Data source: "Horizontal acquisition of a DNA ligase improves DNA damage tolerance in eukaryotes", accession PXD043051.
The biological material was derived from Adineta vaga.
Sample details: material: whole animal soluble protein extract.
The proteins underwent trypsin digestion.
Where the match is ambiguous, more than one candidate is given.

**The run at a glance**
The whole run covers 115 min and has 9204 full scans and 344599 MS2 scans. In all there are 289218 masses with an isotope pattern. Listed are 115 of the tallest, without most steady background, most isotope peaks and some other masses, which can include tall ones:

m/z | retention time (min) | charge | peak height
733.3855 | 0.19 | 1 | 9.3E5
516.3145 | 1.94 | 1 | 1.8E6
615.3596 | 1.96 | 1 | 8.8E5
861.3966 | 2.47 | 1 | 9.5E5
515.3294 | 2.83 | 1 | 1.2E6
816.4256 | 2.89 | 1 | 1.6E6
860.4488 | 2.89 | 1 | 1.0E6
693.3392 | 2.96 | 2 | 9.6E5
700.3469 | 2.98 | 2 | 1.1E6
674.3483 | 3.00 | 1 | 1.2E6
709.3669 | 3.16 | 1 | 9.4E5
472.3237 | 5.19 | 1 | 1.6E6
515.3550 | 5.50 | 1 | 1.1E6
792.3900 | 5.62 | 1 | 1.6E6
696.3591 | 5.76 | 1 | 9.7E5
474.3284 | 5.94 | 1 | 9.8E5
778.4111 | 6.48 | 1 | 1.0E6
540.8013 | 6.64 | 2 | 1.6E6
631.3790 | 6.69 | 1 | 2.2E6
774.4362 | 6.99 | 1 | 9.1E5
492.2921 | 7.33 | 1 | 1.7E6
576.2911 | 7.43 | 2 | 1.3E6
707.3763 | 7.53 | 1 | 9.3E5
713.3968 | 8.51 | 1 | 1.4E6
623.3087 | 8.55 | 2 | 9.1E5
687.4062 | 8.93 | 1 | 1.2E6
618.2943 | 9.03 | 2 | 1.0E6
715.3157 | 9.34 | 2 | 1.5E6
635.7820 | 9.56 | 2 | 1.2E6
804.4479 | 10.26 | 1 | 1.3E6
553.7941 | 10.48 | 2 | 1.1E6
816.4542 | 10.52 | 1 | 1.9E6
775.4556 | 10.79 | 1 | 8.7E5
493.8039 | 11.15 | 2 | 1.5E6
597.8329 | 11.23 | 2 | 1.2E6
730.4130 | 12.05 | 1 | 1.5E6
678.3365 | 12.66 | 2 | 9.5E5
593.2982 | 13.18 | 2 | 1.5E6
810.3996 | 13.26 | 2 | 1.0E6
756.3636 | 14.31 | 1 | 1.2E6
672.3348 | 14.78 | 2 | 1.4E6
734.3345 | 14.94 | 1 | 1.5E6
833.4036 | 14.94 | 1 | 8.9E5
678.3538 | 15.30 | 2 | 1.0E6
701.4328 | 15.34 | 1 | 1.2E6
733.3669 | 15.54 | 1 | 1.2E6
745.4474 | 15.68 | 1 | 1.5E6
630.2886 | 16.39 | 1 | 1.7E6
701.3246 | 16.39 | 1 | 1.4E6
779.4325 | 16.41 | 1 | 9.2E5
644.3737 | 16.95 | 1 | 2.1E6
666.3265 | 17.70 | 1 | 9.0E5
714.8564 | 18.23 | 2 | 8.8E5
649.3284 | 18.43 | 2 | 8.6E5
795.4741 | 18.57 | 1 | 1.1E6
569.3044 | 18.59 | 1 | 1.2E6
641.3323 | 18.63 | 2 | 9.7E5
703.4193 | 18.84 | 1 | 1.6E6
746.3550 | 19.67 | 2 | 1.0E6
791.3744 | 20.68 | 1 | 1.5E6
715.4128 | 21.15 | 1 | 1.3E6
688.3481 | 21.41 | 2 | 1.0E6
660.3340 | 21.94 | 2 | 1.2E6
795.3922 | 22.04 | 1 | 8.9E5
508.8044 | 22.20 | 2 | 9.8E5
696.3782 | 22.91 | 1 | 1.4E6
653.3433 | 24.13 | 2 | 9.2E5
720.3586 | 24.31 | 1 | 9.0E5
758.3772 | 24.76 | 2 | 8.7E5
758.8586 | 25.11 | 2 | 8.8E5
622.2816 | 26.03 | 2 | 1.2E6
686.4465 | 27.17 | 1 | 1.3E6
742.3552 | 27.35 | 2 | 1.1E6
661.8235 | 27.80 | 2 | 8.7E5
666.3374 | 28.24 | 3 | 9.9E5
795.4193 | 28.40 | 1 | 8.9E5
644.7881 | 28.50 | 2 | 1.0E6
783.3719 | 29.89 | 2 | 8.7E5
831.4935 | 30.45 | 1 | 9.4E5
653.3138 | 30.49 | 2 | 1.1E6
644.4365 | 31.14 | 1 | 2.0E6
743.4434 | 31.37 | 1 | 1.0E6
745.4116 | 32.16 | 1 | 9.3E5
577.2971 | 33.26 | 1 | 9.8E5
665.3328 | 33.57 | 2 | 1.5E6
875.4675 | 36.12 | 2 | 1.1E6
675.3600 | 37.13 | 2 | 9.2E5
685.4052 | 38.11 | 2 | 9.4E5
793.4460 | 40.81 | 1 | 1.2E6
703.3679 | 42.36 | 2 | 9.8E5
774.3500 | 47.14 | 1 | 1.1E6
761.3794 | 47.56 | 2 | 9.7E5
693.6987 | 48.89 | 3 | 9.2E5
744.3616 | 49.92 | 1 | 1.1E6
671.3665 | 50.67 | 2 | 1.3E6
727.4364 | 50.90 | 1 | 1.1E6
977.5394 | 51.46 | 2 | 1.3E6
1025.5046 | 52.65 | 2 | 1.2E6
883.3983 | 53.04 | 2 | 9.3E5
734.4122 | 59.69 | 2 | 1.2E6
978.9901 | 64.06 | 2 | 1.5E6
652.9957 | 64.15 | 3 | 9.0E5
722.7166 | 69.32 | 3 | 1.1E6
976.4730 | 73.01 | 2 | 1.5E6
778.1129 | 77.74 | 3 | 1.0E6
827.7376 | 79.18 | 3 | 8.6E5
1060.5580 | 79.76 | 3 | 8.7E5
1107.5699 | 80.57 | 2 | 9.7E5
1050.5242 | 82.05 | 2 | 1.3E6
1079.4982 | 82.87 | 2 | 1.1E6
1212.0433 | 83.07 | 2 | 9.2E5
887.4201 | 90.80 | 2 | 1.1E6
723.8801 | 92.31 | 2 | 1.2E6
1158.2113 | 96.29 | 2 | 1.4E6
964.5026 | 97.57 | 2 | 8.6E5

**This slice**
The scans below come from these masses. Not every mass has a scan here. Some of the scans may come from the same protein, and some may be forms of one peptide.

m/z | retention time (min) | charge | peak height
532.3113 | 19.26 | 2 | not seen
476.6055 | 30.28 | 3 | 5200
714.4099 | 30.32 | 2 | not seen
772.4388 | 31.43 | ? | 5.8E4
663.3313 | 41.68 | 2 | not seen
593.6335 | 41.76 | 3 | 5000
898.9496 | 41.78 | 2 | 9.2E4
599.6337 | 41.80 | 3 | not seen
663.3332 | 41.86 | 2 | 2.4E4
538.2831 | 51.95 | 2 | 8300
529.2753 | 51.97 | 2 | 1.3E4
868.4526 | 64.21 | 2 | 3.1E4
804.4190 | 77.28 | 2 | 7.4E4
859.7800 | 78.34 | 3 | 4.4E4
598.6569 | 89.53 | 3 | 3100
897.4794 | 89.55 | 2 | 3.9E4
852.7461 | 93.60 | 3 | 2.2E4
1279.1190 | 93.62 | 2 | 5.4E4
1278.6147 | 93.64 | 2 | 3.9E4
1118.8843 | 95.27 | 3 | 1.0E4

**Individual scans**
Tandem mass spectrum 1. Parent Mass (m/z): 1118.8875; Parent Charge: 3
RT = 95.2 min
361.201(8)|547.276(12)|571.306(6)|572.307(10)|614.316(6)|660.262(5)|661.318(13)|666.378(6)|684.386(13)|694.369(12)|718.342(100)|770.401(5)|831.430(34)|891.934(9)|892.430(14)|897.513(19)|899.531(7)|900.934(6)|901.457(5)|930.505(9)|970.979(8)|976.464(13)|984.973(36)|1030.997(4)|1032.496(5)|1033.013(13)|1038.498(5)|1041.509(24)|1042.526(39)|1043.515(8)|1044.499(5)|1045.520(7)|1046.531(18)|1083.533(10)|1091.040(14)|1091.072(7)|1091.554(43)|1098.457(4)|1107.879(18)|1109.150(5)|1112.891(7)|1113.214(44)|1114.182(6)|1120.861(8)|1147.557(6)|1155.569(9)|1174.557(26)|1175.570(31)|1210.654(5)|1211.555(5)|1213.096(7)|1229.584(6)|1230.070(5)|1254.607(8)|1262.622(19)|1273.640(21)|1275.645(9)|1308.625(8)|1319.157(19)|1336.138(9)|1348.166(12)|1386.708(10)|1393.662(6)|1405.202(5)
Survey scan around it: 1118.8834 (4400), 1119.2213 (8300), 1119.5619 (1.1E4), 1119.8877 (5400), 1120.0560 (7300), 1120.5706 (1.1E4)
Peak annotations: {"y2": 361.201, "y3": 547.276, "b5": 571.306, "y4": 661.318, "b6-H2O": 666.378, "b6": 684.386, "y5": 718.342, "y6": 831.430, "b16^2+": 891.934, "y14-NH3^2+": 892.430, "b8": 897.513, "y14^2+": 900.934, "y7": 930.505, "b17-NH3^2+": 976.464, "b17^2+": 984.973, "b18-H2O^2+": 1032.496, "b18-NH3^2+": 1033.013, "b18^2+": 1041.509, "y8": 1045.520, "b19^2+": 1091.040, "parent-H2O^3+": 1112.891, "parent-NH3^3+": 1113.214, "b20^2+": 1155.569, "y9": 1174.557, "b11": 1210.654, "b21^2+": 1213.096, "y20^2+": 1229.584, "b22^2+": 1262.622, "y10": 1273.640, "b23^2+": 1319.157, "y22^2+": 1336.138, "y11": 1386.708}
ID: LLNETIGRPESSEQNNWLVEDVIGNWWR (0.99)
Source protein: Cleavage and polyadenylation specificity factor subunit 5 (EDS130_LOCUS16100, A0A814BTA6, Adineta ricciae)

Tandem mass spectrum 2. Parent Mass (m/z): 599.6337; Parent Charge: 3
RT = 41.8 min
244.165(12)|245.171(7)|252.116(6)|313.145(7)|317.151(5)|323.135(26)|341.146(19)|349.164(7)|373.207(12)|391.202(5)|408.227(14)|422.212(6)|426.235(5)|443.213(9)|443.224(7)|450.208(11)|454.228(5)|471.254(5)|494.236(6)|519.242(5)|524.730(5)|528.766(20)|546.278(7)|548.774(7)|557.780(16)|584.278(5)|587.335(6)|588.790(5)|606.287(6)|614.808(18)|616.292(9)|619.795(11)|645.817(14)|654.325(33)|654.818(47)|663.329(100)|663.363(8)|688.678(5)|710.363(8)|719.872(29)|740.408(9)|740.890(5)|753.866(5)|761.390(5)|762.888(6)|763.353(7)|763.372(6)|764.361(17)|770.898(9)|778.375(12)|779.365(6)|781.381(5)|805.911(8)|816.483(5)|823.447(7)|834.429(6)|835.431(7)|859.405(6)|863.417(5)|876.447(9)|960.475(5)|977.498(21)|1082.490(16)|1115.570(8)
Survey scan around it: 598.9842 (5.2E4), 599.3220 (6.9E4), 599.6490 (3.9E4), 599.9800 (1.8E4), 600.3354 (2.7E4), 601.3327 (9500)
Peak annotations: {"y2": 244.165, "b4-H2O": 341.146, "int. PNH": 349.164, "y3": 373.207, "int. TLPN": 426.235, "int. PNHT": 450.208, "b5-H2O": 454.228, "y9-H2O^2+": 548.774, "y9^2+": 557.780, "y10-NH3^2+": 606.287, "y10^2+": 614.808, "y5": 616.292, "y11-H2O^2+": 654.325, "y11-NH3^2+": 654.818, "y11^2+": 663.329, "int. PNHTLF": 710.363, "y12^2+": 719.872, "y13-H2O^2+": 761.390, "y6": 763.353, "y14^2+": 805.911, "y15^2+": 834.429, "y7-NH3": 859.405, "y7": 876.447, "y8-NH3": 960.475, "y8": 977.498}
ID: EGATLPNHTLFENEPK (0.99)
Source protein: Peroxiredoxin-5 (XAT740_LOCUS26756, A0A815ANZ9, Adineta ricciae)

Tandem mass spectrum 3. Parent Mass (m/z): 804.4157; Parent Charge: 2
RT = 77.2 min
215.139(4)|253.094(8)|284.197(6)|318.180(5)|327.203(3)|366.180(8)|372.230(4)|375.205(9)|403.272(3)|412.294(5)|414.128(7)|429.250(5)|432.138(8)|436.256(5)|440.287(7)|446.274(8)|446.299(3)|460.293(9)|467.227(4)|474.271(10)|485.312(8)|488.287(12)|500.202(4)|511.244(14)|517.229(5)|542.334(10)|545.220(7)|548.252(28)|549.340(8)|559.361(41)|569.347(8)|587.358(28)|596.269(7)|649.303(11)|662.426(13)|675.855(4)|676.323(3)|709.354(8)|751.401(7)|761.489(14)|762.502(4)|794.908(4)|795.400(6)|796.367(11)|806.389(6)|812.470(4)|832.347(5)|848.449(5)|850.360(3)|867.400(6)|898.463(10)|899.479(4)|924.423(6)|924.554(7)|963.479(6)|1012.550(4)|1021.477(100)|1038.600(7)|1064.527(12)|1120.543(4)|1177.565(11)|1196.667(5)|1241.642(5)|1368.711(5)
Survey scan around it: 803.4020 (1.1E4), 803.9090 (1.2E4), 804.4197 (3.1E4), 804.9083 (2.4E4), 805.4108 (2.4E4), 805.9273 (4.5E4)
Peak annotations: {"b3": 284.197, "int. LFG": 318.180, "a5": 460.293, "b5": 488.287, "y10^2+": 511.244, "y5": 548.252, "a6": 559.361, "b6-H2O": 569.347, "b6": 587.358, "y6": 649.303, "parent-H2O^2+": 795.400, "y7": 796.367, "b9": 812.470, "y8": 867.400, "y9": 924.423, "y10": 1021.477, "y11": 1120.543, "y12": 1177.565}
ID: GLLFGVPGAFTPGC[+57.0215]SK (0.65) / GILFGVPGAFTPGC[+57.0215]SK (0.30)
Mass alone cannot separate the I and L versions.
Source protein: Peroxiredoxin-5 (XAT740_LOCUS26756, A0A815ANZ9, Adineta ricciae)

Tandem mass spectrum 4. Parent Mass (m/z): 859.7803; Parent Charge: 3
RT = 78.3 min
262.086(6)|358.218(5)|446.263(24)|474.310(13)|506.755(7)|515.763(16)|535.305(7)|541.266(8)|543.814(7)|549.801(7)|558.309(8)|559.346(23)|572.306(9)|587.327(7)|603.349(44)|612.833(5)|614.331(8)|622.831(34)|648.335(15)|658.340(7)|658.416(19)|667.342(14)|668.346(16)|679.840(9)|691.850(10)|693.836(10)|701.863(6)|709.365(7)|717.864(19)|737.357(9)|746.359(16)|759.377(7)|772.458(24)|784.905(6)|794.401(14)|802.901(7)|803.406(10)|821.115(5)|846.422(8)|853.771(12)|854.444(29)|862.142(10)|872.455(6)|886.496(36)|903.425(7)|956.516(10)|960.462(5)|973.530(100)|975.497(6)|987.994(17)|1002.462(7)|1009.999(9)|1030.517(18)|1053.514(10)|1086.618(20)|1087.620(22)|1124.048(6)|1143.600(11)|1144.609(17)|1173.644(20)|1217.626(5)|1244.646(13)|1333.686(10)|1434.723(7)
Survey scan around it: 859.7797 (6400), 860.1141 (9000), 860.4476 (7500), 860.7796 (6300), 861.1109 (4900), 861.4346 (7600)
Peak annotations: {"int. TC[+57.0215]": 262.086, "b3-NH3": 358.218, "y4": 446.263, "b4": 474.310, "b10-H2O^2+": 506.755, "b10^2+": 515.763, "y10-NH3^2+": 535.305, "y10^2+": 543.814, "y5": 559.346, "b11^2+": 572.306, "y11^2+": 587.327, "b5": 603.349, "b12^2+": 622.831, "y12-H2O^2+": 658.340, "y6": 658.416, "y12^2+": 667.342, "b13-H2O^2+": 693.836, "y13^2+": 717.864, "b14-H2O^2+": 737.357, "b14^2+": 746.359, "y7": 772.458, "b15-NH3^2+": 794.401, "b15^2+": 802.901, "b15^2+ 13C": 803.406, "b16^2+": 846.422, "parent-H2O^3+": 853.771, "b8-H2O": 854.444, "b8": 872.455, "y8": 886.496, "b17^2+": 903.425, "y9-NH3": 956.516, "b18^2+": 960.462, "y9": 973.530, "y19^2+": 987.994, "b19^2+": 1009.999, "b10": 1030.517, "y10": 1086.618, "y10 13C": 1087.620, "b21^2+": 1124.048, "b11": 1143.600, "y11": 1173.644, "b12": 1244.646, "y12": 1333.686, "y13": 1434.723}
ID: KVFVEPDGTGLTC[+57.0215]SLSNNVLDAIK (0.99)
Source protein: Peroxiredoxin-5 (XAT740_LOCUS26756, A0A815ANZ9, Adineta ricciae)

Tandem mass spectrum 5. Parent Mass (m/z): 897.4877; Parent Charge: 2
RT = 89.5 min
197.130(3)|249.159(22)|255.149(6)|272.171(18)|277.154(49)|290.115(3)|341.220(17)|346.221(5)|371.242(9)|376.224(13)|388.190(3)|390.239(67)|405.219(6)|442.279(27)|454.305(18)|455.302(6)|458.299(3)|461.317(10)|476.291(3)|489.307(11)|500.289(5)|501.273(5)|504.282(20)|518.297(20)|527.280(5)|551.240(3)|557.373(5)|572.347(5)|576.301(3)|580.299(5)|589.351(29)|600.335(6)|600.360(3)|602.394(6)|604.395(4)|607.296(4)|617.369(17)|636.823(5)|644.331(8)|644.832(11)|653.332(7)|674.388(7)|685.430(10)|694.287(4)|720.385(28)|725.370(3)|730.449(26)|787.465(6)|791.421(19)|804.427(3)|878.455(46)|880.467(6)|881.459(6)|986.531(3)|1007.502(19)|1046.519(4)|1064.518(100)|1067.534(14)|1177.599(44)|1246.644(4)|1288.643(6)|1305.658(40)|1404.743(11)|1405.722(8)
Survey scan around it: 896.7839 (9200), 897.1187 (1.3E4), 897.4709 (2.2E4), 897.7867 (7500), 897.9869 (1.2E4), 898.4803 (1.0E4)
Peak annotations: {"int. VP": 197.130, "a2": 249.159, "y2-NH3": 255.149, "y2": 272.171, "b2": 277.154, "int. SAM": 290.115, "int. LVQ": 341.220, "y3": 371.242, "int. YLV": 376.224, "b3": 390.239, "y4": 442.279, "int. LVQL": 454.305, "b4": 489.307, "int. YLVQ": 504.282, "y11-H2O^2+": 580.299, "y5": 589.351, "b5-NH3": 600.335, "b5": 617.369, "y12-H2O^2+": 644.331, "y12-H2O^2+ 13C": 644.832, "y12^2+": 653.332, "y6": 720.385, "b6": 730.449, "b7": 787.465, "y7": 791.421, "y8": 878.455, "b9-NH3": 986.531, "y9": 1007.502, "y10-H2O": 1046.519, "y10": 1064.518, "y11": 1177.599, "y12-NH3": 1288.643, "y12": 1305.658, "y13": 1404.743, "b13-H2O": 1405.722}
ID: LYLVQLGESAMFAVPR (0.99)
Source protein: Cleavage and polyadenylation specificity factor subunit 5 (EDS130_LOCUS16100, A0A814BTA6, Adineta ricciae)

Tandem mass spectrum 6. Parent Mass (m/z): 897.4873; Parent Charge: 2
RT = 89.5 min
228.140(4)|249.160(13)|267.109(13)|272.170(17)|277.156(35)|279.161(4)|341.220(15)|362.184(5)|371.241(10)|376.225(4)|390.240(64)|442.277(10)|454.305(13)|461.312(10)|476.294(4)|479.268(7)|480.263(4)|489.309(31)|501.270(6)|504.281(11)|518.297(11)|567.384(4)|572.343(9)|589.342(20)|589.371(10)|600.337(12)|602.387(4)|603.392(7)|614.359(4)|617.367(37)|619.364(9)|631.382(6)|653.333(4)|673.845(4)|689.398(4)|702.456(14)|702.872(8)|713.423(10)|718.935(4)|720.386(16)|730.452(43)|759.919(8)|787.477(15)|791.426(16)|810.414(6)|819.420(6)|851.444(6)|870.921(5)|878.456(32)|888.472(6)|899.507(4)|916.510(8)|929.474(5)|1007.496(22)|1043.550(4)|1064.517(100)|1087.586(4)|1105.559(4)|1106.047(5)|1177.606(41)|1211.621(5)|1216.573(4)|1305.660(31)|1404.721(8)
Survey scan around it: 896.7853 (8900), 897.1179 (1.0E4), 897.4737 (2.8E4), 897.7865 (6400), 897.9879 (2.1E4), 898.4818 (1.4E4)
The same precursor as scan 5 and at about the same time. The peaks in common include that scan's y7, y8, y9, y10, y11, y12, y12^2+ and y13.
Peak annotations: {"a2": 249.160, "y2": 272.170, "b2": 277.156, "int. LVQ": 341.220, "y3": 371.241, "int. YLV": 376.225, "b3": 390.240, "y4": 442.277, "int. LVQL": 454.305, "a4": 461.312, "b4": 489.309, "int. YLVQ": 504.281, "y5": 589.342, "a5": 589.371, "b5-NH3": 600.337, "b5": 617.367, "y12^2+": 653.333, "a6": 702.456, "y13^2+": 702.872, "b6-NH3": 713.423, "y6": 720.386, "b6": 730.452, "b7": 787.477, "y7": 791.426, "y8": 878.456, "parent-H2O^2+": 888.472, "b8": 916.510, "y9": 1007.496, "y10": 1064.517, "y11": 1177.606, "y12": 1305.660, "y13": 1404.721}
ID: LYLVQLGESAMFAVPR (0.99)
Source protein: Cleavage and polyadenylation specificity factor subunit 5 (EDS130_LOCUS16100, A0A814BTA6, Adineta ricciae)

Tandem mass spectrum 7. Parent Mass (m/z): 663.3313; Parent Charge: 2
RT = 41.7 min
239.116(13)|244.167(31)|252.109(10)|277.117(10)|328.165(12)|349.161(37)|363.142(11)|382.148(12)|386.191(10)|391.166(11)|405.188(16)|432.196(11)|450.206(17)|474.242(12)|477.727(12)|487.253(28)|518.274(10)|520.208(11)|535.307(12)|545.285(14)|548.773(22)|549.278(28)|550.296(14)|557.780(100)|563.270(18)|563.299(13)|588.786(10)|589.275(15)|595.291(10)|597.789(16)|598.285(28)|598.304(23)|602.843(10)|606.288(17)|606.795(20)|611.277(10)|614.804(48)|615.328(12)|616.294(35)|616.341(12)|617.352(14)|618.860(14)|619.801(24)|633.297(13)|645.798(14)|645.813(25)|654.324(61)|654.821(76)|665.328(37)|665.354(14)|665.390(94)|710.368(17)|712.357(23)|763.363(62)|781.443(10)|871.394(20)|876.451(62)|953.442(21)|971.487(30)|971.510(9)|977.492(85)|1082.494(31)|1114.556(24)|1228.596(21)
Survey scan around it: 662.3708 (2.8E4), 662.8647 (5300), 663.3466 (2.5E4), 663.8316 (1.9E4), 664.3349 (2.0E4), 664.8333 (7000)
Relative to scan 2, this peptide measures about 471.23 Da lighter. Recurring here: that scan's y2, y5, y6, y7, y8, y9^2+ and y10^2+.
Peak annotations: {"int. HT": 239.116, "y2": 244.167, "int. NH": 252.109, "int. FE": 277.117, "b3": 349.161, "b4-H2O": 432.196, "b4": 450.206, "y4": 487.253, "int. FENE": 520.208, "b5-H2O": 545.285, "y9-H2O^2+": 548.773, "y9-NH3^2+": 549.278, "y9^2+": 557.780, "b5": 563.299, "y5-H2O": 598.285, "y10-NH3^2+": 606.288, "y10-NH3^2+ 13C": 606.795, "y10^2+": 614.804, "y5": 616.294, "parent-H2O^2+": 654.324, "parent-NH3^2+": 654.821, "b6": 710.368, "y6": 763.363, "y7": 876.451, "b8": 953.442, "y8": 977.492, "b9": 1082.494, "y9": 1114.556, "y10": 1228.596}
ID: PNHTLFENEPK (0.99)
Source protein: Peroxiredoxin-5 (XAT740_LOCUS26756, A0A815ANZ9, Adineta ricciae)

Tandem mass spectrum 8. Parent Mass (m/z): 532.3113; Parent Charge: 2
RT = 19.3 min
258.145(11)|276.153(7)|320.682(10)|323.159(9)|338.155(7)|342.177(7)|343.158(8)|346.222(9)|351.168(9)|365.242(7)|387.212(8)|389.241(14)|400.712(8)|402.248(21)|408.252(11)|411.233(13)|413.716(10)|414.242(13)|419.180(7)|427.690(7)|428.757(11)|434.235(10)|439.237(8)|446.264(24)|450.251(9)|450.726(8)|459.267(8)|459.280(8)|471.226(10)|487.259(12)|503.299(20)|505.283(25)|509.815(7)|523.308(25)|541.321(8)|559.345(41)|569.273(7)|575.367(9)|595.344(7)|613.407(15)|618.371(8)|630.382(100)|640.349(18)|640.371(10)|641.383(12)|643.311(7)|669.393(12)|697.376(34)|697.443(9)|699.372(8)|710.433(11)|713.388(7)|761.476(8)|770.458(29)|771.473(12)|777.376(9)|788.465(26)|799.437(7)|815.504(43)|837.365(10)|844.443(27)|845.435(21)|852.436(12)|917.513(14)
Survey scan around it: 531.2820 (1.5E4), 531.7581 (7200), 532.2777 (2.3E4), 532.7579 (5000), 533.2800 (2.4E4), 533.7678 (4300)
Peak annotations: {"y2-H2O": 258.145, "y2": 276.153, "y3": 389.241, "y7^2+": 408.252, "b3": 434.235, "y4": 446.264, "b8-H2O^2+": 450.251, "b8^2+": 459.267, "b4-H2O": 487.259, "b4": 505.283, "parent-H2O^2+": 523.308, "y5": 559.345, "b5": 618.371, "y6": 630.382, "b7-H2O": 770.458, "b7": 788.465, "y7": 815.504, "b8": 917.513}
ID: FTK[+57.0215]ALGLEK (0.90)
Source protein: Peroxiredoxin-5 (XAT740_LOCUS26756, A0A815ANZ9, Adineta ricciae)

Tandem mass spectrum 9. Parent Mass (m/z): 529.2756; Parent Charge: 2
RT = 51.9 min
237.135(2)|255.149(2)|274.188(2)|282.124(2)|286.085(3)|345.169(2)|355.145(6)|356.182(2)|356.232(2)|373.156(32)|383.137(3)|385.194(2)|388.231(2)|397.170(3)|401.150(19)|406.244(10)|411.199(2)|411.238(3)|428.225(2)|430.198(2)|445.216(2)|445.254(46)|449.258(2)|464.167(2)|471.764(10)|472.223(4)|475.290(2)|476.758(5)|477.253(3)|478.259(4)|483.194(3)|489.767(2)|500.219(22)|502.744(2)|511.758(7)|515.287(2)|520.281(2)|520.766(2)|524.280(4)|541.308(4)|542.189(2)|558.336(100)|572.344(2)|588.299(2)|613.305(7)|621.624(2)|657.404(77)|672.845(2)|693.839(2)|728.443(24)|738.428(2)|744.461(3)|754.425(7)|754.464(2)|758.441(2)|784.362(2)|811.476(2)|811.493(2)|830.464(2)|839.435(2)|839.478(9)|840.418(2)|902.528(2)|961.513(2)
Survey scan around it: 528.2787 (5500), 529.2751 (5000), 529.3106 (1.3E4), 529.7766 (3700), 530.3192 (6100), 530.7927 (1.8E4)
Peak annotations: {"y2": 274.188, "a4": 373.156, "b4-H2O": 383.137, "int. MT[-18.0106]AV": 385.194, "y3": 388.231, "b4": 401.150, "y8^2+": 406.244, "y4-NH3": 428.225, "y4": 445.254, "y9^2+": 471.764, "a5": 472.223, "b5": 500.219, "parent-NH3^2+": 520.766, "y5-NH3": 541.308, "y5": 558.336, "b6": 613.305, "y6": 657.404, "y7": 728.443, "b8": 784.362, "y8": 811.476}
ID: DMT[-18.0106]AVLGNVR (0.90)
Source protein: Peroxiredoxin-5 (XAT740_LOCUS26756, A0A815ANZ9, Adineta ricciae)

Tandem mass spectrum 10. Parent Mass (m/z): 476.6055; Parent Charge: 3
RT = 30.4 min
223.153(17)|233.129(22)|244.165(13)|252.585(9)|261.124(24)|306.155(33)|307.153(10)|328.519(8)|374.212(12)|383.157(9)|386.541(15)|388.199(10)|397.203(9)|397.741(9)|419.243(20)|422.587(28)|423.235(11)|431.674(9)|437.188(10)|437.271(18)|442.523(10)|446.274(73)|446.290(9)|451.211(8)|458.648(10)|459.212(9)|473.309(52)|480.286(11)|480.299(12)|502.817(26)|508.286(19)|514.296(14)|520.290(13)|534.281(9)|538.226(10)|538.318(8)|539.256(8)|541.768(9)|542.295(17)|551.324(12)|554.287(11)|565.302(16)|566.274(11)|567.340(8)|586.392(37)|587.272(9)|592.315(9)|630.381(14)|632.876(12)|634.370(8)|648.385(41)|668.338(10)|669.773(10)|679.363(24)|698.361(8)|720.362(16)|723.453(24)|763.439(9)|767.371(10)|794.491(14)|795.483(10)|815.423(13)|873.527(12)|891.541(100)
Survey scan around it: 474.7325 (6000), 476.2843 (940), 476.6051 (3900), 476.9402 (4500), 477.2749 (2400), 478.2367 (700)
Peak annotations: {"a2": 233.129, "y2": 244.165, "b2": 261.124, "int. PAH": 306.155, "int. IPAH": 419.243, "int. AHIT": 423.235, "y8-H2O^2+": 437.271, "y8^2+": 446.274, "y4": 473.309, "y9^2+": 502.817, "int. PAHIT": 520.290, "int. PYIPA": 542.295, "y5": 586.392, "y11^2+": 632.876, "int. PAHITK": 648.385, "y6": 723.453, "y7": 794.491, "y8-H2O": 873.527, "y8": 891.541}
ID: YPYIPAHITKPK (0.99)
Source protein: Cleavage and polyadenylation specificity factor subunit 5 (EDS130_LOCUS16100, A0A814BTA6, Adineta ricciae)

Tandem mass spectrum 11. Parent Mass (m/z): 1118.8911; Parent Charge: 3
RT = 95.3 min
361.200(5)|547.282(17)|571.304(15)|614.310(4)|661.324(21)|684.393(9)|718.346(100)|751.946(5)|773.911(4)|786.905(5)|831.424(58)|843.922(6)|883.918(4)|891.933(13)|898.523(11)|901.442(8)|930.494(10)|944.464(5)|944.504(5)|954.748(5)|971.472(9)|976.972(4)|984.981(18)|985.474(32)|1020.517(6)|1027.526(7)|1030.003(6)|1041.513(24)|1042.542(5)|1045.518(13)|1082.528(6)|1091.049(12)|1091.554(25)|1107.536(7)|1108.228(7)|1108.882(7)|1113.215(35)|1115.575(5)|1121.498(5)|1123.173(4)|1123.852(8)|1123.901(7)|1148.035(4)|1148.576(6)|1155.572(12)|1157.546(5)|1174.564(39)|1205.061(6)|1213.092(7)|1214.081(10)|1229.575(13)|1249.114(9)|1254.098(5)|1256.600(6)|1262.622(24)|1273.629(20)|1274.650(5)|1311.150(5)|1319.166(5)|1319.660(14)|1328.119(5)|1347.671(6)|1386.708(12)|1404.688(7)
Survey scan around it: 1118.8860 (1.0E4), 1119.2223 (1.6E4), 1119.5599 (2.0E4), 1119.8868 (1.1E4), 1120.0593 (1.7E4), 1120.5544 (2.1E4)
The same precursor as scan 1 and at about the same time. Recurring here: that scan's y5, y6, y7, y8, y9, y10, y11 and y20^2+.
Peak annotations: {"y2": 361.200, "y3": 547.282, "b5": 571.304, "y4": 661.324, "b6": 684.393, "y5": 718.346, "y12^2+": 786.905, "y6": 831.424, "y13^2+": 843.922, "b16^2+": 891.933, "y7": 930.494, "b17^2+": 984.981, "y8-H2O": 1027.526, "b18^2+": 1041.513, "y8": 1045.518, "b19-NH3^2+": 1082.528, "b19^2+": 1091.049, "b19^2+ 13C": 1091.554, "y18-H2O^2+": 1107.536, "parent-NH3^3+": 1113.215, "b20^2+": 1155.572, "y9-NH3": 1157.546, "y9": 1174.564, "b21^2+": 1213.092, "y20^2+": 1229.575, "b22-NH3^2+": 1254.098, "y10-NH3": 1256.600, "b22^2+": 1262.622, "y10": 1273.629, "b23^2+": 1319.166, "b23^2+ 13C": 1319.660, "b24^2+": 1347.671, "y11": 1386.708, "b25^2+": 1404.688}
ID: LLNETIGRPESSEQNNWLVEDVIGNWWR (0.99)
Source protein: Cleavage and polyadenylation specificity factor subunit 5 (EDS130_LOCUS16100, A0A814BTA6, Adineta ricciae)

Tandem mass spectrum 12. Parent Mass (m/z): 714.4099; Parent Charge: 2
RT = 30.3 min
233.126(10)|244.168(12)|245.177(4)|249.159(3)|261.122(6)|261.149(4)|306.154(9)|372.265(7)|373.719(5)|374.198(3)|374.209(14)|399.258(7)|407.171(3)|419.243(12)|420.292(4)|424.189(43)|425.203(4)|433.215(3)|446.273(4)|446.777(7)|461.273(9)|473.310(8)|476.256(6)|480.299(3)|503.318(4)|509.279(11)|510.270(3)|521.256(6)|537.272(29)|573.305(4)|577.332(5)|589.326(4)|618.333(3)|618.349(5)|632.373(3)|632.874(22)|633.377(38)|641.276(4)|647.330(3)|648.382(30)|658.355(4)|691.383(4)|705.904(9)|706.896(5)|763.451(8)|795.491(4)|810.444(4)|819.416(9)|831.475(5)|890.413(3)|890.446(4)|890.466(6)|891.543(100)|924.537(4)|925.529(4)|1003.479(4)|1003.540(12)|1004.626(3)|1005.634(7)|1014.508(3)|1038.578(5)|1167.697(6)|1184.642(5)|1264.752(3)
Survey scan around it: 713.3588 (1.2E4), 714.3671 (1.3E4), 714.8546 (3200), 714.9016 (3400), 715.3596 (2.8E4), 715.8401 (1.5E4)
The same neutral mass as scan 10, at another charge and at about the same time. Shared peaks include scan 10's b2, y2, y4, y8, y8^2+ and y11^2+.
Peak annotations: {"a2": 233.126, "y2": 244.168, "b2": 261.122, "int. PAH": 306.154, "y3": 372.265, "int. PYI": 374.209, "int. IPAH": 419.243, "b3": 424.189, "y8^2+": 446.273, "y4": 473.310, "a4": 509.279, "b4": 537.272, "y11^2+": 632.874, "int. PAHITK": 648.382, "parent-NH3^2+": 705.904, "y8": 891.543, "y9": 1004.626, "y10": 1167.697, "b10": 1184.642, "y11": 1264.752}
ID: YPYIPAHITKPK (0.99)
Source protein: Cleavage and polyadenylation specificity factor subunit 5 (EDS130_LOCUS16100, A0A814BTA6, Adineta ricciae)

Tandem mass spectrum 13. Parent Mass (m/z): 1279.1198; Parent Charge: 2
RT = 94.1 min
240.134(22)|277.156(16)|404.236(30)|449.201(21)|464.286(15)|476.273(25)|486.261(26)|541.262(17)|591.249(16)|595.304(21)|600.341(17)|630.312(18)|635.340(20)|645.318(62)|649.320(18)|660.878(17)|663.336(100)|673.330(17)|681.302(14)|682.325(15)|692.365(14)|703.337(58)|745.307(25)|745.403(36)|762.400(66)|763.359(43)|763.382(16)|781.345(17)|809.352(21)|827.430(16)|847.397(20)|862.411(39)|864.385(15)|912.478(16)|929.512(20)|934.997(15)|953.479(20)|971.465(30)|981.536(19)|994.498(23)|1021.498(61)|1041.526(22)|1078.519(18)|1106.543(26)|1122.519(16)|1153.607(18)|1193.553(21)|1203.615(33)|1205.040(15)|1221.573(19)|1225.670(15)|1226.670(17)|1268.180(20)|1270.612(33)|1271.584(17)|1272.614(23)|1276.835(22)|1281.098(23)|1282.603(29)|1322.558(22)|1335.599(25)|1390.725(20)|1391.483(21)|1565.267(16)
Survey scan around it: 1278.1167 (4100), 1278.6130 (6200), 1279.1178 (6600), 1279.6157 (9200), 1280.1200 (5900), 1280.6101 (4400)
Peak annotations: {"y3": 404.236, "b4": 449.201, "a6": 635.340, "b6-H2O": 645.318, "b6": 663.336, "b7": 762.400, "y6": 763.359, "y7": 862.411, "b9": 1021.498, "y9": 1106.543, "y20^2+": 1193.553, "b11-H2O": 1203.615, "y10": 1221.573, "y11": 1335.599}
ID: LGYDTIVC[+57.0215]VTVNDPFVC[+57.0215]QAWAK as its M+1 isotope (0.90)
Source protein: Peroxiredoxin-5 (XAT740_LOCUS26756, A0A815ANZ9, Adineta ricciae)

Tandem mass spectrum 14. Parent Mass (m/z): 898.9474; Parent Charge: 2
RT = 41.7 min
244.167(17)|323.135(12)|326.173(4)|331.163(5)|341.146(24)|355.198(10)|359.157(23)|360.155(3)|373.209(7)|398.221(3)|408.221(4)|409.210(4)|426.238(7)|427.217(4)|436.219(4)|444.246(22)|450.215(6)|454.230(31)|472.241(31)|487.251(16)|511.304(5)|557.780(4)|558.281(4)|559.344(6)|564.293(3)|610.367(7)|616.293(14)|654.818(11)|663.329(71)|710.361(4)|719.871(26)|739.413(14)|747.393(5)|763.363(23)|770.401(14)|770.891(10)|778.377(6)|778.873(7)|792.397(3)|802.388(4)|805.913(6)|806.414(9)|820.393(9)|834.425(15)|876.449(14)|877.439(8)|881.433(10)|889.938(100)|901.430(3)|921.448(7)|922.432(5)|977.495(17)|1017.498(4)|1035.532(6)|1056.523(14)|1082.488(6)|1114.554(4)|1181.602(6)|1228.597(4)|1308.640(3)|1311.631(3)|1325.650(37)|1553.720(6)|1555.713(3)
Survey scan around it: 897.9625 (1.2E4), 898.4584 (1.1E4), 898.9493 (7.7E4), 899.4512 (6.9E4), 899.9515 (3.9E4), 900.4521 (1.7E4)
The same neutral mass as scan 2, in a different charge state and at about the same time. The peaks in common include scan 2's y6, y7, y8, y9^2+, y11^2+, y12^2+, y14^2+ and y15^2+.
Peak annotations: {"y2": 244.167, "a4": 331.163, "b4-H2O": 341.146, "y3-H2O": 355.198, "b4": 359.157, "y3": 373.209, "int. TLPN": 426.238, "a5": 444.246, "b5-H2O": 454.230, "b5": 472.241, "y4": 487.251, "y9^2+": 557.780, "y9^2+ 13C": 558.281, "y5": 616.293, "y11-NH3^2+": 654.818, "y11^2+": 663.329, "int. PNHTLF": 710.361, "y12^2+": 719.871, "y6": 763.363, "y13^2+": 770.401, "a8": 792.397, "b8-H2O": 802.388, "y14^2+": 805.913, "y14^2+ 13C": 806.414, "b8": 820.393, "y15^2+": 834.425, "y7": 876.449, "parent-H2O^2+": 889.938, "b9": 921.448, "y8": 977.495, "b10-NH3": 1017.498, "y9": 1114.554, "b11": 1181.602, "y10": 1228.597, "y11": 1325.650, "b14": 1553.720}
ID: EGATLPNHTLFENEPK (0.99)
Source protein: Peroxiredoxin-5 (XAT740_LOCUS26756, A0A815ANZ9, Adineta ricciae)

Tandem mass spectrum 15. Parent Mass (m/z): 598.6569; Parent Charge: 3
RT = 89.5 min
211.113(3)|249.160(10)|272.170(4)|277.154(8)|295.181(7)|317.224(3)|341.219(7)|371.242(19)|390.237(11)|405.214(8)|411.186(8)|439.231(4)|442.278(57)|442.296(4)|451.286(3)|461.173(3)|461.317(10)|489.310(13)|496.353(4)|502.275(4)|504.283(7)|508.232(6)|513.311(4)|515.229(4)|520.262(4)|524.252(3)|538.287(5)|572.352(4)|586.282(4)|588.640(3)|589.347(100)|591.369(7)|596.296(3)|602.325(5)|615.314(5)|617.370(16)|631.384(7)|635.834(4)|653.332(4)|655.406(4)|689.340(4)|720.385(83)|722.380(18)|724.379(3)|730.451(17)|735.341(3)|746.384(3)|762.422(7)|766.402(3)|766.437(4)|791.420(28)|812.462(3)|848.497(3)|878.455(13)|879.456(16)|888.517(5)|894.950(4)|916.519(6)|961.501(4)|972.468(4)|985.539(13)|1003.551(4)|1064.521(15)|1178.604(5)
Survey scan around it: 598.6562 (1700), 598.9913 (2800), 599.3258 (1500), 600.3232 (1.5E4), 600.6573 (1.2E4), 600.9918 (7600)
Same neutral mass as scan 6, at another charge and at about the same time. The peaks in common include scan 6's y3, y4, y5, y6, y7, y8, y10 and y12^2+.
Peak annotations: {"a2": 249.160, "y2": 272.170, "b2": 277.154, "y5^2+": 295.181, "int. LVQ": 341.219, "y3": 371.242, "b3": 390.237, "y4": 442.278, "a4": 461.317, "b4": 489.310, "int. YLVQ": 504.283, "y10-NH3^2+": 524.252, "y5": 589.347, "b5": 617.370, "y12^2+": 653.332, "y6": 720.385, "b6": 730.451, "y7": 791.420, "y8": 878.455, "a8": 888.517, "b8": 916.519, "b9-H2O": 985.539, "b9": 1003.551, "y10": 1064.521}
ID: LYLVQLGESAMFAVPR (0.99)
Source protein: Cleavage and polyadenylation specificity factor subunit 5 (EDS130_LOCUS16100, A0A814BTA6, Adineta ricciae)

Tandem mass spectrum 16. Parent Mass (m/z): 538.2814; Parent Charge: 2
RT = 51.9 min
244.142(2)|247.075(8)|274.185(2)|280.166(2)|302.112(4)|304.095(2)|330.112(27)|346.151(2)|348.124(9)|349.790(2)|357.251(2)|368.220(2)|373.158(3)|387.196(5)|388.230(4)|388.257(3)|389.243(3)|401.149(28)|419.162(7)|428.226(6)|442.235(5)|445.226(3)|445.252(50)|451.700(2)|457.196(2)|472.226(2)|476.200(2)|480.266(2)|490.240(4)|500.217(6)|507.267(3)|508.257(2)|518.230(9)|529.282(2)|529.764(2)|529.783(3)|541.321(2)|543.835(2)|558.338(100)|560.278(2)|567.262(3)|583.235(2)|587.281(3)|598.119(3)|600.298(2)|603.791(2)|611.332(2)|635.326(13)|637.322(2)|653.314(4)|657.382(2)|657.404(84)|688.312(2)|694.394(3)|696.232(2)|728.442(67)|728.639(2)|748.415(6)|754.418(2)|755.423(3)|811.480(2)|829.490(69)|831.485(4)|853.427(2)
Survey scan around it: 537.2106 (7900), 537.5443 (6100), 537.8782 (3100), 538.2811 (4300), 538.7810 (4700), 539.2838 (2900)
Relative to scan 9, this peptide measures about 18.01 Da heavier. The peaks in common include that scan's y2, y3, y4, y5, y6 and y7. Shifted by that mass: scan 9's b4 to 419.162, b5 to 518.230, y8 to 829.490.
Peak annotations: {"b2": 247.075, "y2": 274.185, "b3-H2O": 330.112, "b3": 348.124, "y3": 388.230, "b4-H2O": 401.149, "b4": 419.162, "y4-NH3": 428.226, "y4": 445.252, "b5-H2O": 500.217, "b5": 518.230, "parent-H2O^2+": 529.282, "parent-NH3^2+": 529.764, "parent-H2O^2+ 13C": 529.783, "y5": 558.338, "y6": 657.404, "y7": 728.442, "y8-H2O": 811.480, "y8": 829.490}
ID: DMTAVLGNVR (0.99)
Source protein: Peroxiredoxin-5 (XAT740_LOCUS26756, A0A815ANZ9, Adineta ricciae)

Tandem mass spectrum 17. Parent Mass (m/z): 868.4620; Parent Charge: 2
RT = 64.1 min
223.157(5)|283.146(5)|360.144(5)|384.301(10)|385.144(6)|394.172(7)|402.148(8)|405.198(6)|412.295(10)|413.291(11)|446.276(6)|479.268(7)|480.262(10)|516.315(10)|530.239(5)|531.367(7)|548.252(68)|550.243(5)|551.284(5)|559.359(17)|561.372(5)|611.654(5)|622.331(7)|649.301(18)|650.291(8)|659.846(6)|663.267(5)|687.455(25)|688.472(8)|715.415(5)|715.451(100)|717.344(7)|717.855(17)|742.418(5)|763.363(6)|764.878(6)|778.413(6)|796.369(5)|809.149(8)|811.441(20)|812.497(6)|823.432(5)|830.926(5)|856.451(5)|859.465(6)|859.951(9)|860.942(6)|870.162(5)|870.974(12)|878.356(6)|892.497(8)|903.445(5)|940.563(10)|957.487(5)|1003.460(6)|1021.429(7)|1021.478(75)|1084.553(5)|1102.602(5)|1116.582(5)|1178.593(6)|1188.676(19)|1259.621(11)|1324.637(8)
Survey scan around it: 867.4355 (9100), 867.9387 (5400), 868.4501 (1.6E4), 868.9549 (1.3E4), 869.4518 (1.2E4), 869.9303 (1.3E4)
Peak annotations: {"a4": 384.301, "y3": 394.172, "int. PGC[+57.0215]S": 402.148, "b4": 412.295, "y5-H2O": 530.239, "a5": 531.367, "y5": 548.252, "b5": 559.359, "y6": 649.301, "a7": 687.455, "b7": 715.451, "y7": 796.369, "b8": 812.497, "parent-H2O^2+": 859.465, "parent-NH3^2+": 859.951, "b10": 940.563, "y10-H2O": 1003.460, "y10": 1021.478, "b12": 1188.676, "y13": 1324.637}
ID: KGLLFGVPGAFTPGC[+57.0215]SK (0.65) / KGILFGVPGAFTPGC[+57.0215]SK (0.30)
Mass alone cannot separate the I and L versions.
Source protein: Peroxiredoxin-5 (XAT740_LOCUS26756, A0A815ANZ9, Adineta ricciae)

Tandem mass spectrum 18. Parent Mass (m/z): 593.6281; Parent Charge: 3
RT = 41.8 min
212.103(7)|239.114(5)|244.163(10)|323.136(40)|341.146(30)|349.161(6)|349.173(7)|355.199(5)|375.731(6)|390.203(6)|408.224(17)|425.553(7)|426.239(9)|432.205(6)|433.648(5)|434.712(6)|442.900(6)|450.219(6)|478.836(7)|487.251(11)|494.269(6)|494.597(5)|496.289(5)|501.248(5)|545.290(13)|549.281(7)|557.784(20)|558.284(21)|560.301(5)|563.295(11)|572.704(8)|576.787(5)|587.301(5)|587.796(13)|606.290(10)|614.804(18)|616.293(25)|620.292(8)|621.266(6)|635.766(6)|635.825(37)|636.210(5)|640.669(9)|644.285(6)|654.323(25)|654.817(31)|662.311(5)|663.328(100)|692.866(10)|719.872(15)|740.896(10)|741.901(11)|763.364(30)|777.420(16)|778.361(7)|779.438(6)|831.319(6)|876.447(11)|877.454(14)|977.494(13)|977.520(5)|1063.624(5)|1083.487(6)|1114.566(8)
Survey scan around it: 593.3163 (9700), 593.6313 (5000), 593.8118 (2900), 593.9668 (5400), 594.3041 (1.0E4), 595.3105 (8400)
Against scan 2, the neutral mass is about 18.02 Da lighter. Shared peaks include scan 2's y5, y6, y7, y8, y9^2+, y10^2+, y11^2+ and y12^2+.
Peak annotations: {"a3": 212.103, "int. HT": 239.114, "y2": 244.163, "b4-H2O": 323.136, "b4": 341.146, "int. PNH": 349.161, "y3-H2O": 355.199, "int. LFE": 390.203, "int. TLPN": 426.239, "y4": 487.251, "y9^2+": 557.784, "y9^2+ 13C": 558.284, "int. PNHTL": 563.295, "y10-NH3^2+": 606.290, "y10^2+": 614.804, "y5": 616.293, "y11-H2O^2+": 654.323, "y11-NH3^2+": 654.817, "y11^2+": 663.328, "y12^2+": 719.872, "y6": 763.364, "y7": 876.447, "y8": 977.494, "y9": 1114.566}
ID: [-18.0106]-EGATLPNHTLFENEPK (0.75)
Source protein: Peroxiredoxin-5 (XAT740_LOCUS26756, A0A815ANZ9, Adineta ricciae), if the peptide is right

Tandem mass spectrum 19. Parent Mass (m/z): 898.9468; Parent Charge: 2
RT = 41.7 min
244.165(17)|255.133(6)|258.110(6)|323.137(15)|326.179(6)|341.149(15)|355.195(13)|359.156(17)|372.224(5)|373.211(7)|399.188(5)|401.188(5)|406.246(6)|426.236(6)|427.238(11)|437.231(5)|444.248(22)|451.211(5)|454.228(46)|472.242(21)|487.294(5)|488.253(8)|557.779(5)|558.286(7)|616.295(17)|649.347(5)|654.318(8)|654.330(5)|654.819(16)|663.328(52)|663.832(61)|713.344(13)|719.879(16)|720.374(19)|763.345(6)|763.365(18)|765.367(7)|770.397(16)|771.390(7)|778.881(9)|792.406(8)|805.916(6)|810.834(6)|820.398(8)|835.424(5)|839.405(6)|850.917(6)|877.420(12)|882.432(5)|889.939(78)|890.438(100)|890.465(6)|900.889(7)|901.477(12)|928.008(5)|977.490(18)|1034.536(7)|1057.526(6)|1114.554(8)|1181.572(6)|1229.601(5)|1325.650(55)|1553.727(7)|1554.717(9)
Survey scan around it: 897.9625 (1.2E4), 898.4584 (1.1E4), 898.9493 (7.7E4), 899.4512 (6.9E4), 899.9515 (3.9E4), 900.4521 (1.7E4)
Same neutral mass as scan 2, in a different charge state and at about the same time. Shared peaks include scan 2's y3, y5, y6, y8, y9^2+, y11^2+, y12^2+ and y14^2+.
Peak annotations: {"y2": 244.165, "b3": 258.110, "b4-H2O": 341.149, "y3-H2O": 355.195, "b4": 359.156, "y3": 373.211, "int. TLPN": 426.236, "a5": 444.248, "b5-H2O": 454.228, "b5": 472.242, "y9^2+": 557.779, "y9^2+ 13C": 558.286, "y5": 616.295, "y11-H2O^2+": 654.318, "y11-NH3^2+": 654.819, "y11^2+": 663.328, "y11^2+ 13C": 663.832, "y12^2+": 719.879, "y12^2+ 13C": 720.374, "y6": 763.365, "y13^2+": 770.397, "a8": 792.406, "y14^2+": 805.916, "b8": 820.398, "parent-H2O^2+": 889.939, "parent-NH3^2+": 890.438, "y8": 977.490, "b10": 1034.536, "y9": 1114.554, "y11": 1325.650, "b14": 1553.727}
ID: EGATLPNHTLFENEPK (0.99)
Source protein: Peroxiredoxin-5 (XAT740_LOCUS26756, A0A815ANZ9, Adineta ricciae)

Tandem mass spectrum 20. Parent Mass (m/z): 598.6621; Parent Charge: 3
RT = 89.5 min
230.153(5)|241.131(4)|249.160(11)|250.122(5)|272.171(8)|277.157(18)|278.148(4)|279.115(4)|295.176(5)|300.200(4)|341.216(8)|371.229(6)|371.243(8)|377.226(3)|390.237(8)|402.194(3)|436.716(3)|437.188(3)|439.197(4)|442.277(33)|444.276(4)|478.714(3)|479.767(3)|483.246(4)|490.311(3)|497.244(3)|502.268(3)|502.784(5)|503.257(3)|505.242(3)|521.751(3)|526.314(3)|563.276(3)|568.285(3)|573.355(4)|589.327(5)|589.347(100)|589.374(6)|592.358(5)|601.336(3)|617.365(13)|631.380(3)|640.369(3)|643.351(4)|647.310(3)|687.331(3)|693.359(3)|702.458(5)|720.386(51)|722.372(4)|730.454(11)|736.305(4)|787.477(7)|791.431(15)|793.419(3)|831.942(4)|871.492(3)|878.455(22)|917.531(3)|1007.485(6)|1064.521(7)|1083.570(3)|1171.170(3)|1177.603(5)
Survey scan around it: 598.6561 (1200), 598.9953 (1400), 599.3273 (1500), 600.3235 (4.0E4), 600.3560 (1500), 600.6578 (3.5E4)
Same neutral mass as scan 5, at another charge and at about the same time. Shared peaks include that scan's y4, y5, y6, y7, y8, y9, y10 and y11.
Peak annotations: {"a2": 249.160, "y2": 272.171, "b2": 277.157, "int. MF": 279.115, "y5^2+": 295.176, "int. LVQ": 341.216, "y3": 371.243, "b3": 390.237, "int. SAMF": 437.188, "y4": 442.277, "y5": 589.347, "a5": 589.374, "b5": 617.365, "a6": 702.458, "y6": 720.386, "b6": 730.454, "b7": 787.477, "y7": 791.431, "y15-H2O^2+": 831.942, "y8": 878.455, "y9": 1007.485, "y10": 1064.521, "y11": 1177.603}
ID: LYLVQLGESAMFAVPR (0.99)
Source protein: Cleavage and polyadenylation specificity factor subunit 5 (EDS130_LOCUS16100, A0A814BTA6, Adineta ricciae)

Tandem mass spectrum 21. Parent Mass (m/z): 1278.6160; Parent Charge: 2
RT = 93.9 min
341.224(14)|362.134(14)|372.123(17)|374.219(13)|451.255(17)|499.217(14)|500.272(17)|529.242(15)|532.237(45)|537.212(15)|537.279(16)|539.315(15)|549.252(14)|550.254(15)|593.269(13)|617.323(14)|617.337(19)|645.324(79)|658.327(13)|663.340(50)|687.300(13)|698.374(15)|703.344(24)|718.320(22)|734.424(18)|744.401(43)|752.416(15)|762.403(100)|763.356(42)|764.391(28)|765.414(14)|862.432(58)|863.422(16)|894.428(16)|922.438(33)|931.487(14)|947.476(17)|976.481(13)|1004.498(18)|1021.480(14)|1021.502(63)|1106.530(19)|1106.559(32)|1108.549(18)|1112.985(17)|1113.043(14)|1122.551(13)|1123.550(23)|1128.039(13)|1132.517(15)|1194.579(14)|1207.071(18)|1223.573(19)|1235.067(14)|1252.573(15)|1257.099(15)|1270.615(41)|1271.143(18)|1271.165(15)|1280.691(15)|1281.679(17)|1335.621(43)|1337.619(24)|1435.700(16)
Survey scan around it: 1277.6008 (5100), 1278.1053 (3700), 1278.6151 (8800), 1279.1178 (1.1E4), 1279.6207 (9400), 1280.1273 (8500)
Peak annotations: {"b5-H2O": 532.237, "b5": 550.254, "b6-H2O": 645.324, "b6": 663.340, "b7-H2O": 744.401, "b7": 762.403, "y6": 763.356, "y7": 862.432, "b8": 922.438, "b9": 1021.502, "y9": 1106.559, "b10": 1122.551, "y11": 1335.621}
ID: LGYDTIVC[+57.0215]VTVNDPFVC[+57.0215]QAWAK (0.90)
Source protein: Peroxiredoxin-5 (XAT740_LOCUS26756, A0A815ANZ9, Adineta ricciae)

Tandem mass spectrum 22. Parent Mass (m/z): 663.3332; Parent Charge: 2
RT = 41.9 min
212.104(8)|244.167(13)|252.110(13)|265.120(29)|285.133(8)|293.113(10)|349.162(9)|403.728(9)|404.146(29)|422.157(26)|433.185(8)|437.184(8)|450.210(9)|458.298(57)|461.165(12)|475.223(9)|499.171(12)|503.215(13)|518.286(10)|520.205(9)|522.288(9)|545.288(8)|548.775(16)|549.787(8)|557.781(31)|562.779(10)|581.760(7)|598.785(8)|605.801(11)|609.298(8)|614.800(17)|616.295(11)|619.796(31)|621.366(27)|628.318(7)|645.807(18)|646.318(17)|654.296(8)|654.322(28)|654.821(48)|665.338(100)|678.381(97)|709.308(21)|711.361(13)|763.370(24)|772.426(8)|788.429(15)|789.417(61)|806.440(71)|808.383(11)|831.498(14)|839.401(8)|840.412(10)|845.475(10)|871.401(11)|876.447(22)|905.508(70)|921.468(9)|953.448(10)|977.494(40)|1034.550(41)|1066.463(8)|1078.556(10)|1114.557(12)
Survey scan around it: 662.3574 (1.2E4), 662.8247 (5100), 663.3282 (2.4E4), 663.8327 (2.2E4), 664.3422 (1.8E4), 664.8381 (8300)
Same precursor as scan 7 and at about the same time. The peaks in common include scan 7's y2, y5, y6, y7, y8, y9, y9^2+ and y10^2+.
Peak annotations: {"b2": 212.104, "y2": 244.167, "b3": 349.162, "b4-NH3": 433.185, "b4": 450.210, "int. FENE": 520.205, "b5-H2O": 545.288, "y9-H2O^2+": 548.775, "y9^2+": 557.781, "b10-NH3^2+": 581.760, "y10-H2O^2+": 605.801, "y10^2+": 614.800, "y5": 616.295, "parent-H2O^2+": 654.322, "parent-NH3^2+": 654.821, "y6": 763.370, "b7": 839.401, "y7": 876.447, "b8": 953.448, "y8": 977.494, "y9": 1114.557}
ID: PNHTLFENEPK (0.99)
Source protein: Peroxiredoxin-5 (XAT740_LOCUS26756, A0A815ANZ9, Adineta ricciae)

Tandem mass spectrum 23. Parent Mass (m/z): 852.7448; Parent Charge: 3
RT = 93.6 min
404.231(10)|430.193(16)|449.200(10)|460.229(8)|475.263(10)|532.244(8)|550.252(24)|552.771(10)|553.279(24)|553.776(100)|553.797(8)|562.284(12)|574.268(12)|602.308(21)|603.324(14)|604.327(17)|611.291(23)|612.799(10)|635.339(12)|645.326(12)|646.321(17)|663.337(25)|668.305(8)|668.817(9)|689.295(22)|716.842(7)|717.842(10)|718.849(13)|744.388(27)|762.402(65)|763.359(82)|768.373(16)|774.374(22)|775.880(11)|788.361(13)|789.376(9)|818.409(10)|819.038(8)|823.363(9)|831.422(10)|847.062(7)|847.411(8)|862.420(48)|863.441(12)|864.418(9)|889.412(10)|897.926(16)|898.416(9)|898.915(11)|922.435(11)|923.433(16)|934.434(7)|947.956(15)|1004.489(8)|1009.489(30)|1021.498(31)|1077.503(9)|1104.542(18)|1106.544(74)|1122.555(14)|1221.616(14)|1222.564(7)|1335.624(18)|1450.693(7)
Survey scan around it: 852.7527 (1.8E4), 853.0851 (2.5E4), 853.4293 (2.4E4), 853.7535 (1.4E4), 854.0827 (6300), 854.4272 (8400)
The same neutral mass as scan 21, in a different charge state and at about the same time. Recurring here: scan 21's b7, b8, b9, b10, y6, y7, y9 and y11.
Peak annotations: {"y3": 404.231, "int. TVND": 430.193, "b4": 449.200, "y4": 475.263, "b5-H2O": 532.244, "b5": 550.252, "y9^2+": 553.776, "y5": 603.324, "y10^2+": 611.291, "a6": 635.339, "b6-H2O": 645.326, "b6": 663.337, "y11^2+": 668.305, "y12^2+": 717.842, "b7-H2O": 744.388, "b7": 762.402, "y6": 763.359, "y13^2+": 768.373, "parent-NH3^3+": 847.062, "y7": 862.420, "y15-NH3^2+": 889.412, "y15^2+": 897.926, "b8": 922.435, "y8": 1009.489, "b9": 1021.498, "b10-H2O": 1104.542, "y9": 1106.544, "b10": 1122.555, "b11": 1221.616, "y11": 1335.624, "b13": 1450.693}
ID: LGYDTIVC[+57.0215]VTVNDPFVC[+57.0215]QAWAK (0.99)
Source protein: Peroxiredoxin-5 (XAT740_LOCUS26756, A0A815ANZ9, Adineta ricciae)

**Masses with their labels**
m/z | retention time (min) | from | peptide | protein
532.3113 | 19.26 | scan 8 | FTK[+57.0215]ALGLEK | Peroxiredoxin-5 (A0A815ANZ9)
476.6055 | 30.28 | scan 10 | YPYIPAHITKPK | Cleavage and polyadenylation specificity factor subunit 5 (A0A814BTA6)
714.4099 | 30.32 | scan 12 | YPYIPAHITKPK | Cleavage and polyadenylation specificity factor subunit 5 (A0A814BTA6)
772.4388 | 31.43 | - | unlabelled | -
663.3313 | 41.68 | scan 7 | PNHTLFENEPK | Peroxiredoxin-5 (A0A815ANZ9)
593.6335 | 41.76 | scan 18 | [-18.0106]-EGATLPNHTLFENEPK (uncertain) | Peroxiredoxin-5 (A0A815ANZ9), if the peptide is right
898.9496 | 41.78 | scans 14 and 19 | EGATLPNHTLFENEPK | Peroxiredoxin-5 (A0A815ANZ9)
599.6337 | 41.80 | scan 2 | EGATLPNHTLFENEPK | Peroxiredoxin-5 (A0A815ANZ9)
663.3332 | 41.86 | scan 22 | PNHTLFENEPK | Peroxiredoxin-5 (A0A815ANZ9)
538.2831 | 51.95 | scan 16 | DMTAVLGNVR | Peroxiredoxin-5 (A0A815ANZ9)
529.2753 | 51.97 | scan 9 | DMT[-18.0106]AVLGNVR | Peroxiredoxin-5 (A0A815ANZ9)
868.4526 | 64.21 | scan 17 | KGLLFGVPGAFTPGC[+57.0215]SK (I or L uncertain) | Peroxiredoxin-5 (A0A815ANZ9)
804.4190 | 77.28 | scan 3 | GLLFGVPGAFTPGC[+57.0215]SK (I or L uncertain) | Peroxiredoxin-5 (A0A815ANZ9)
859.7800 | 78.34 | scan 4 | KVFVEPDGTGLTC[+57.0215]SLSNNVLDAIK | Peroxiredoxin-5 (A0A815ANZ9)
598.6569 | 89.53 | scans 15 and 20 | LYLVQLGESAMFAVPR | Cleavage and polyadenylation specificity factor subunit 5 (A0A814BTA6)
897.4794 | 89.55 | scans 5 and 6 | LYLVQLGESAMFAVPR | Cleavage and polyadenylation specificity factor subunit 5 (A0A814BTA6)
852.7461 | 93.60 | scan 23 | LGYDTIVC[+57.0215]VTVNDPFVC[+57.0215]QAWAK | Peroxiredoxin-5 (A0A815ANZ9)
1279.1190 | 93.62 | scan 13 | LGYDTIVC[+57.0215]VTVNDPFVC[+57.0215]QAWAK as its M+1 isotope | Peroxiredoxin-5 (A0A815ANZ9)
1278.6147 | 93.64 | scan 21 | LGYDTIVC[+57.0215]VTVNDPFVC[+57.0215]QAWAK | Peroxiredoxin-5 (A0A815ANZ9)
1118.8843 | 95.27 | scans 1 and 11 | LLNETIGRPESSEQNNWLVEDVIGNWWR | Cleavage and polyadenylation specificity factor subunit 5 (A0A814BTA6)

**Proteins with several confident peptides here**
- Scans 1, 5, 6, 10, 11, 12, 15 and 20: 3 peptides of Cleavage and polyadenylation specificity factor subunit 5 (EDS130_LOCUS16100, A0A814BTA6, Adineta ricciae). These scans cover residues 166-193, 201-212 and 217-232 of its 270 residues.
- Scans 2, 3, 4, 7, 8, 9, 13, 14, 16, 17, 19, 21, 22 and 23: 8 peptides of Peroxiredoxin-5 (XAT740_LOCUS26756, A0A815ANZ9, Adineta ricciae). These scans cover residues 35-50, 63-79, 95-116, 134-152 and 167-190 of its 196 residues. Scan 18 may belong here too.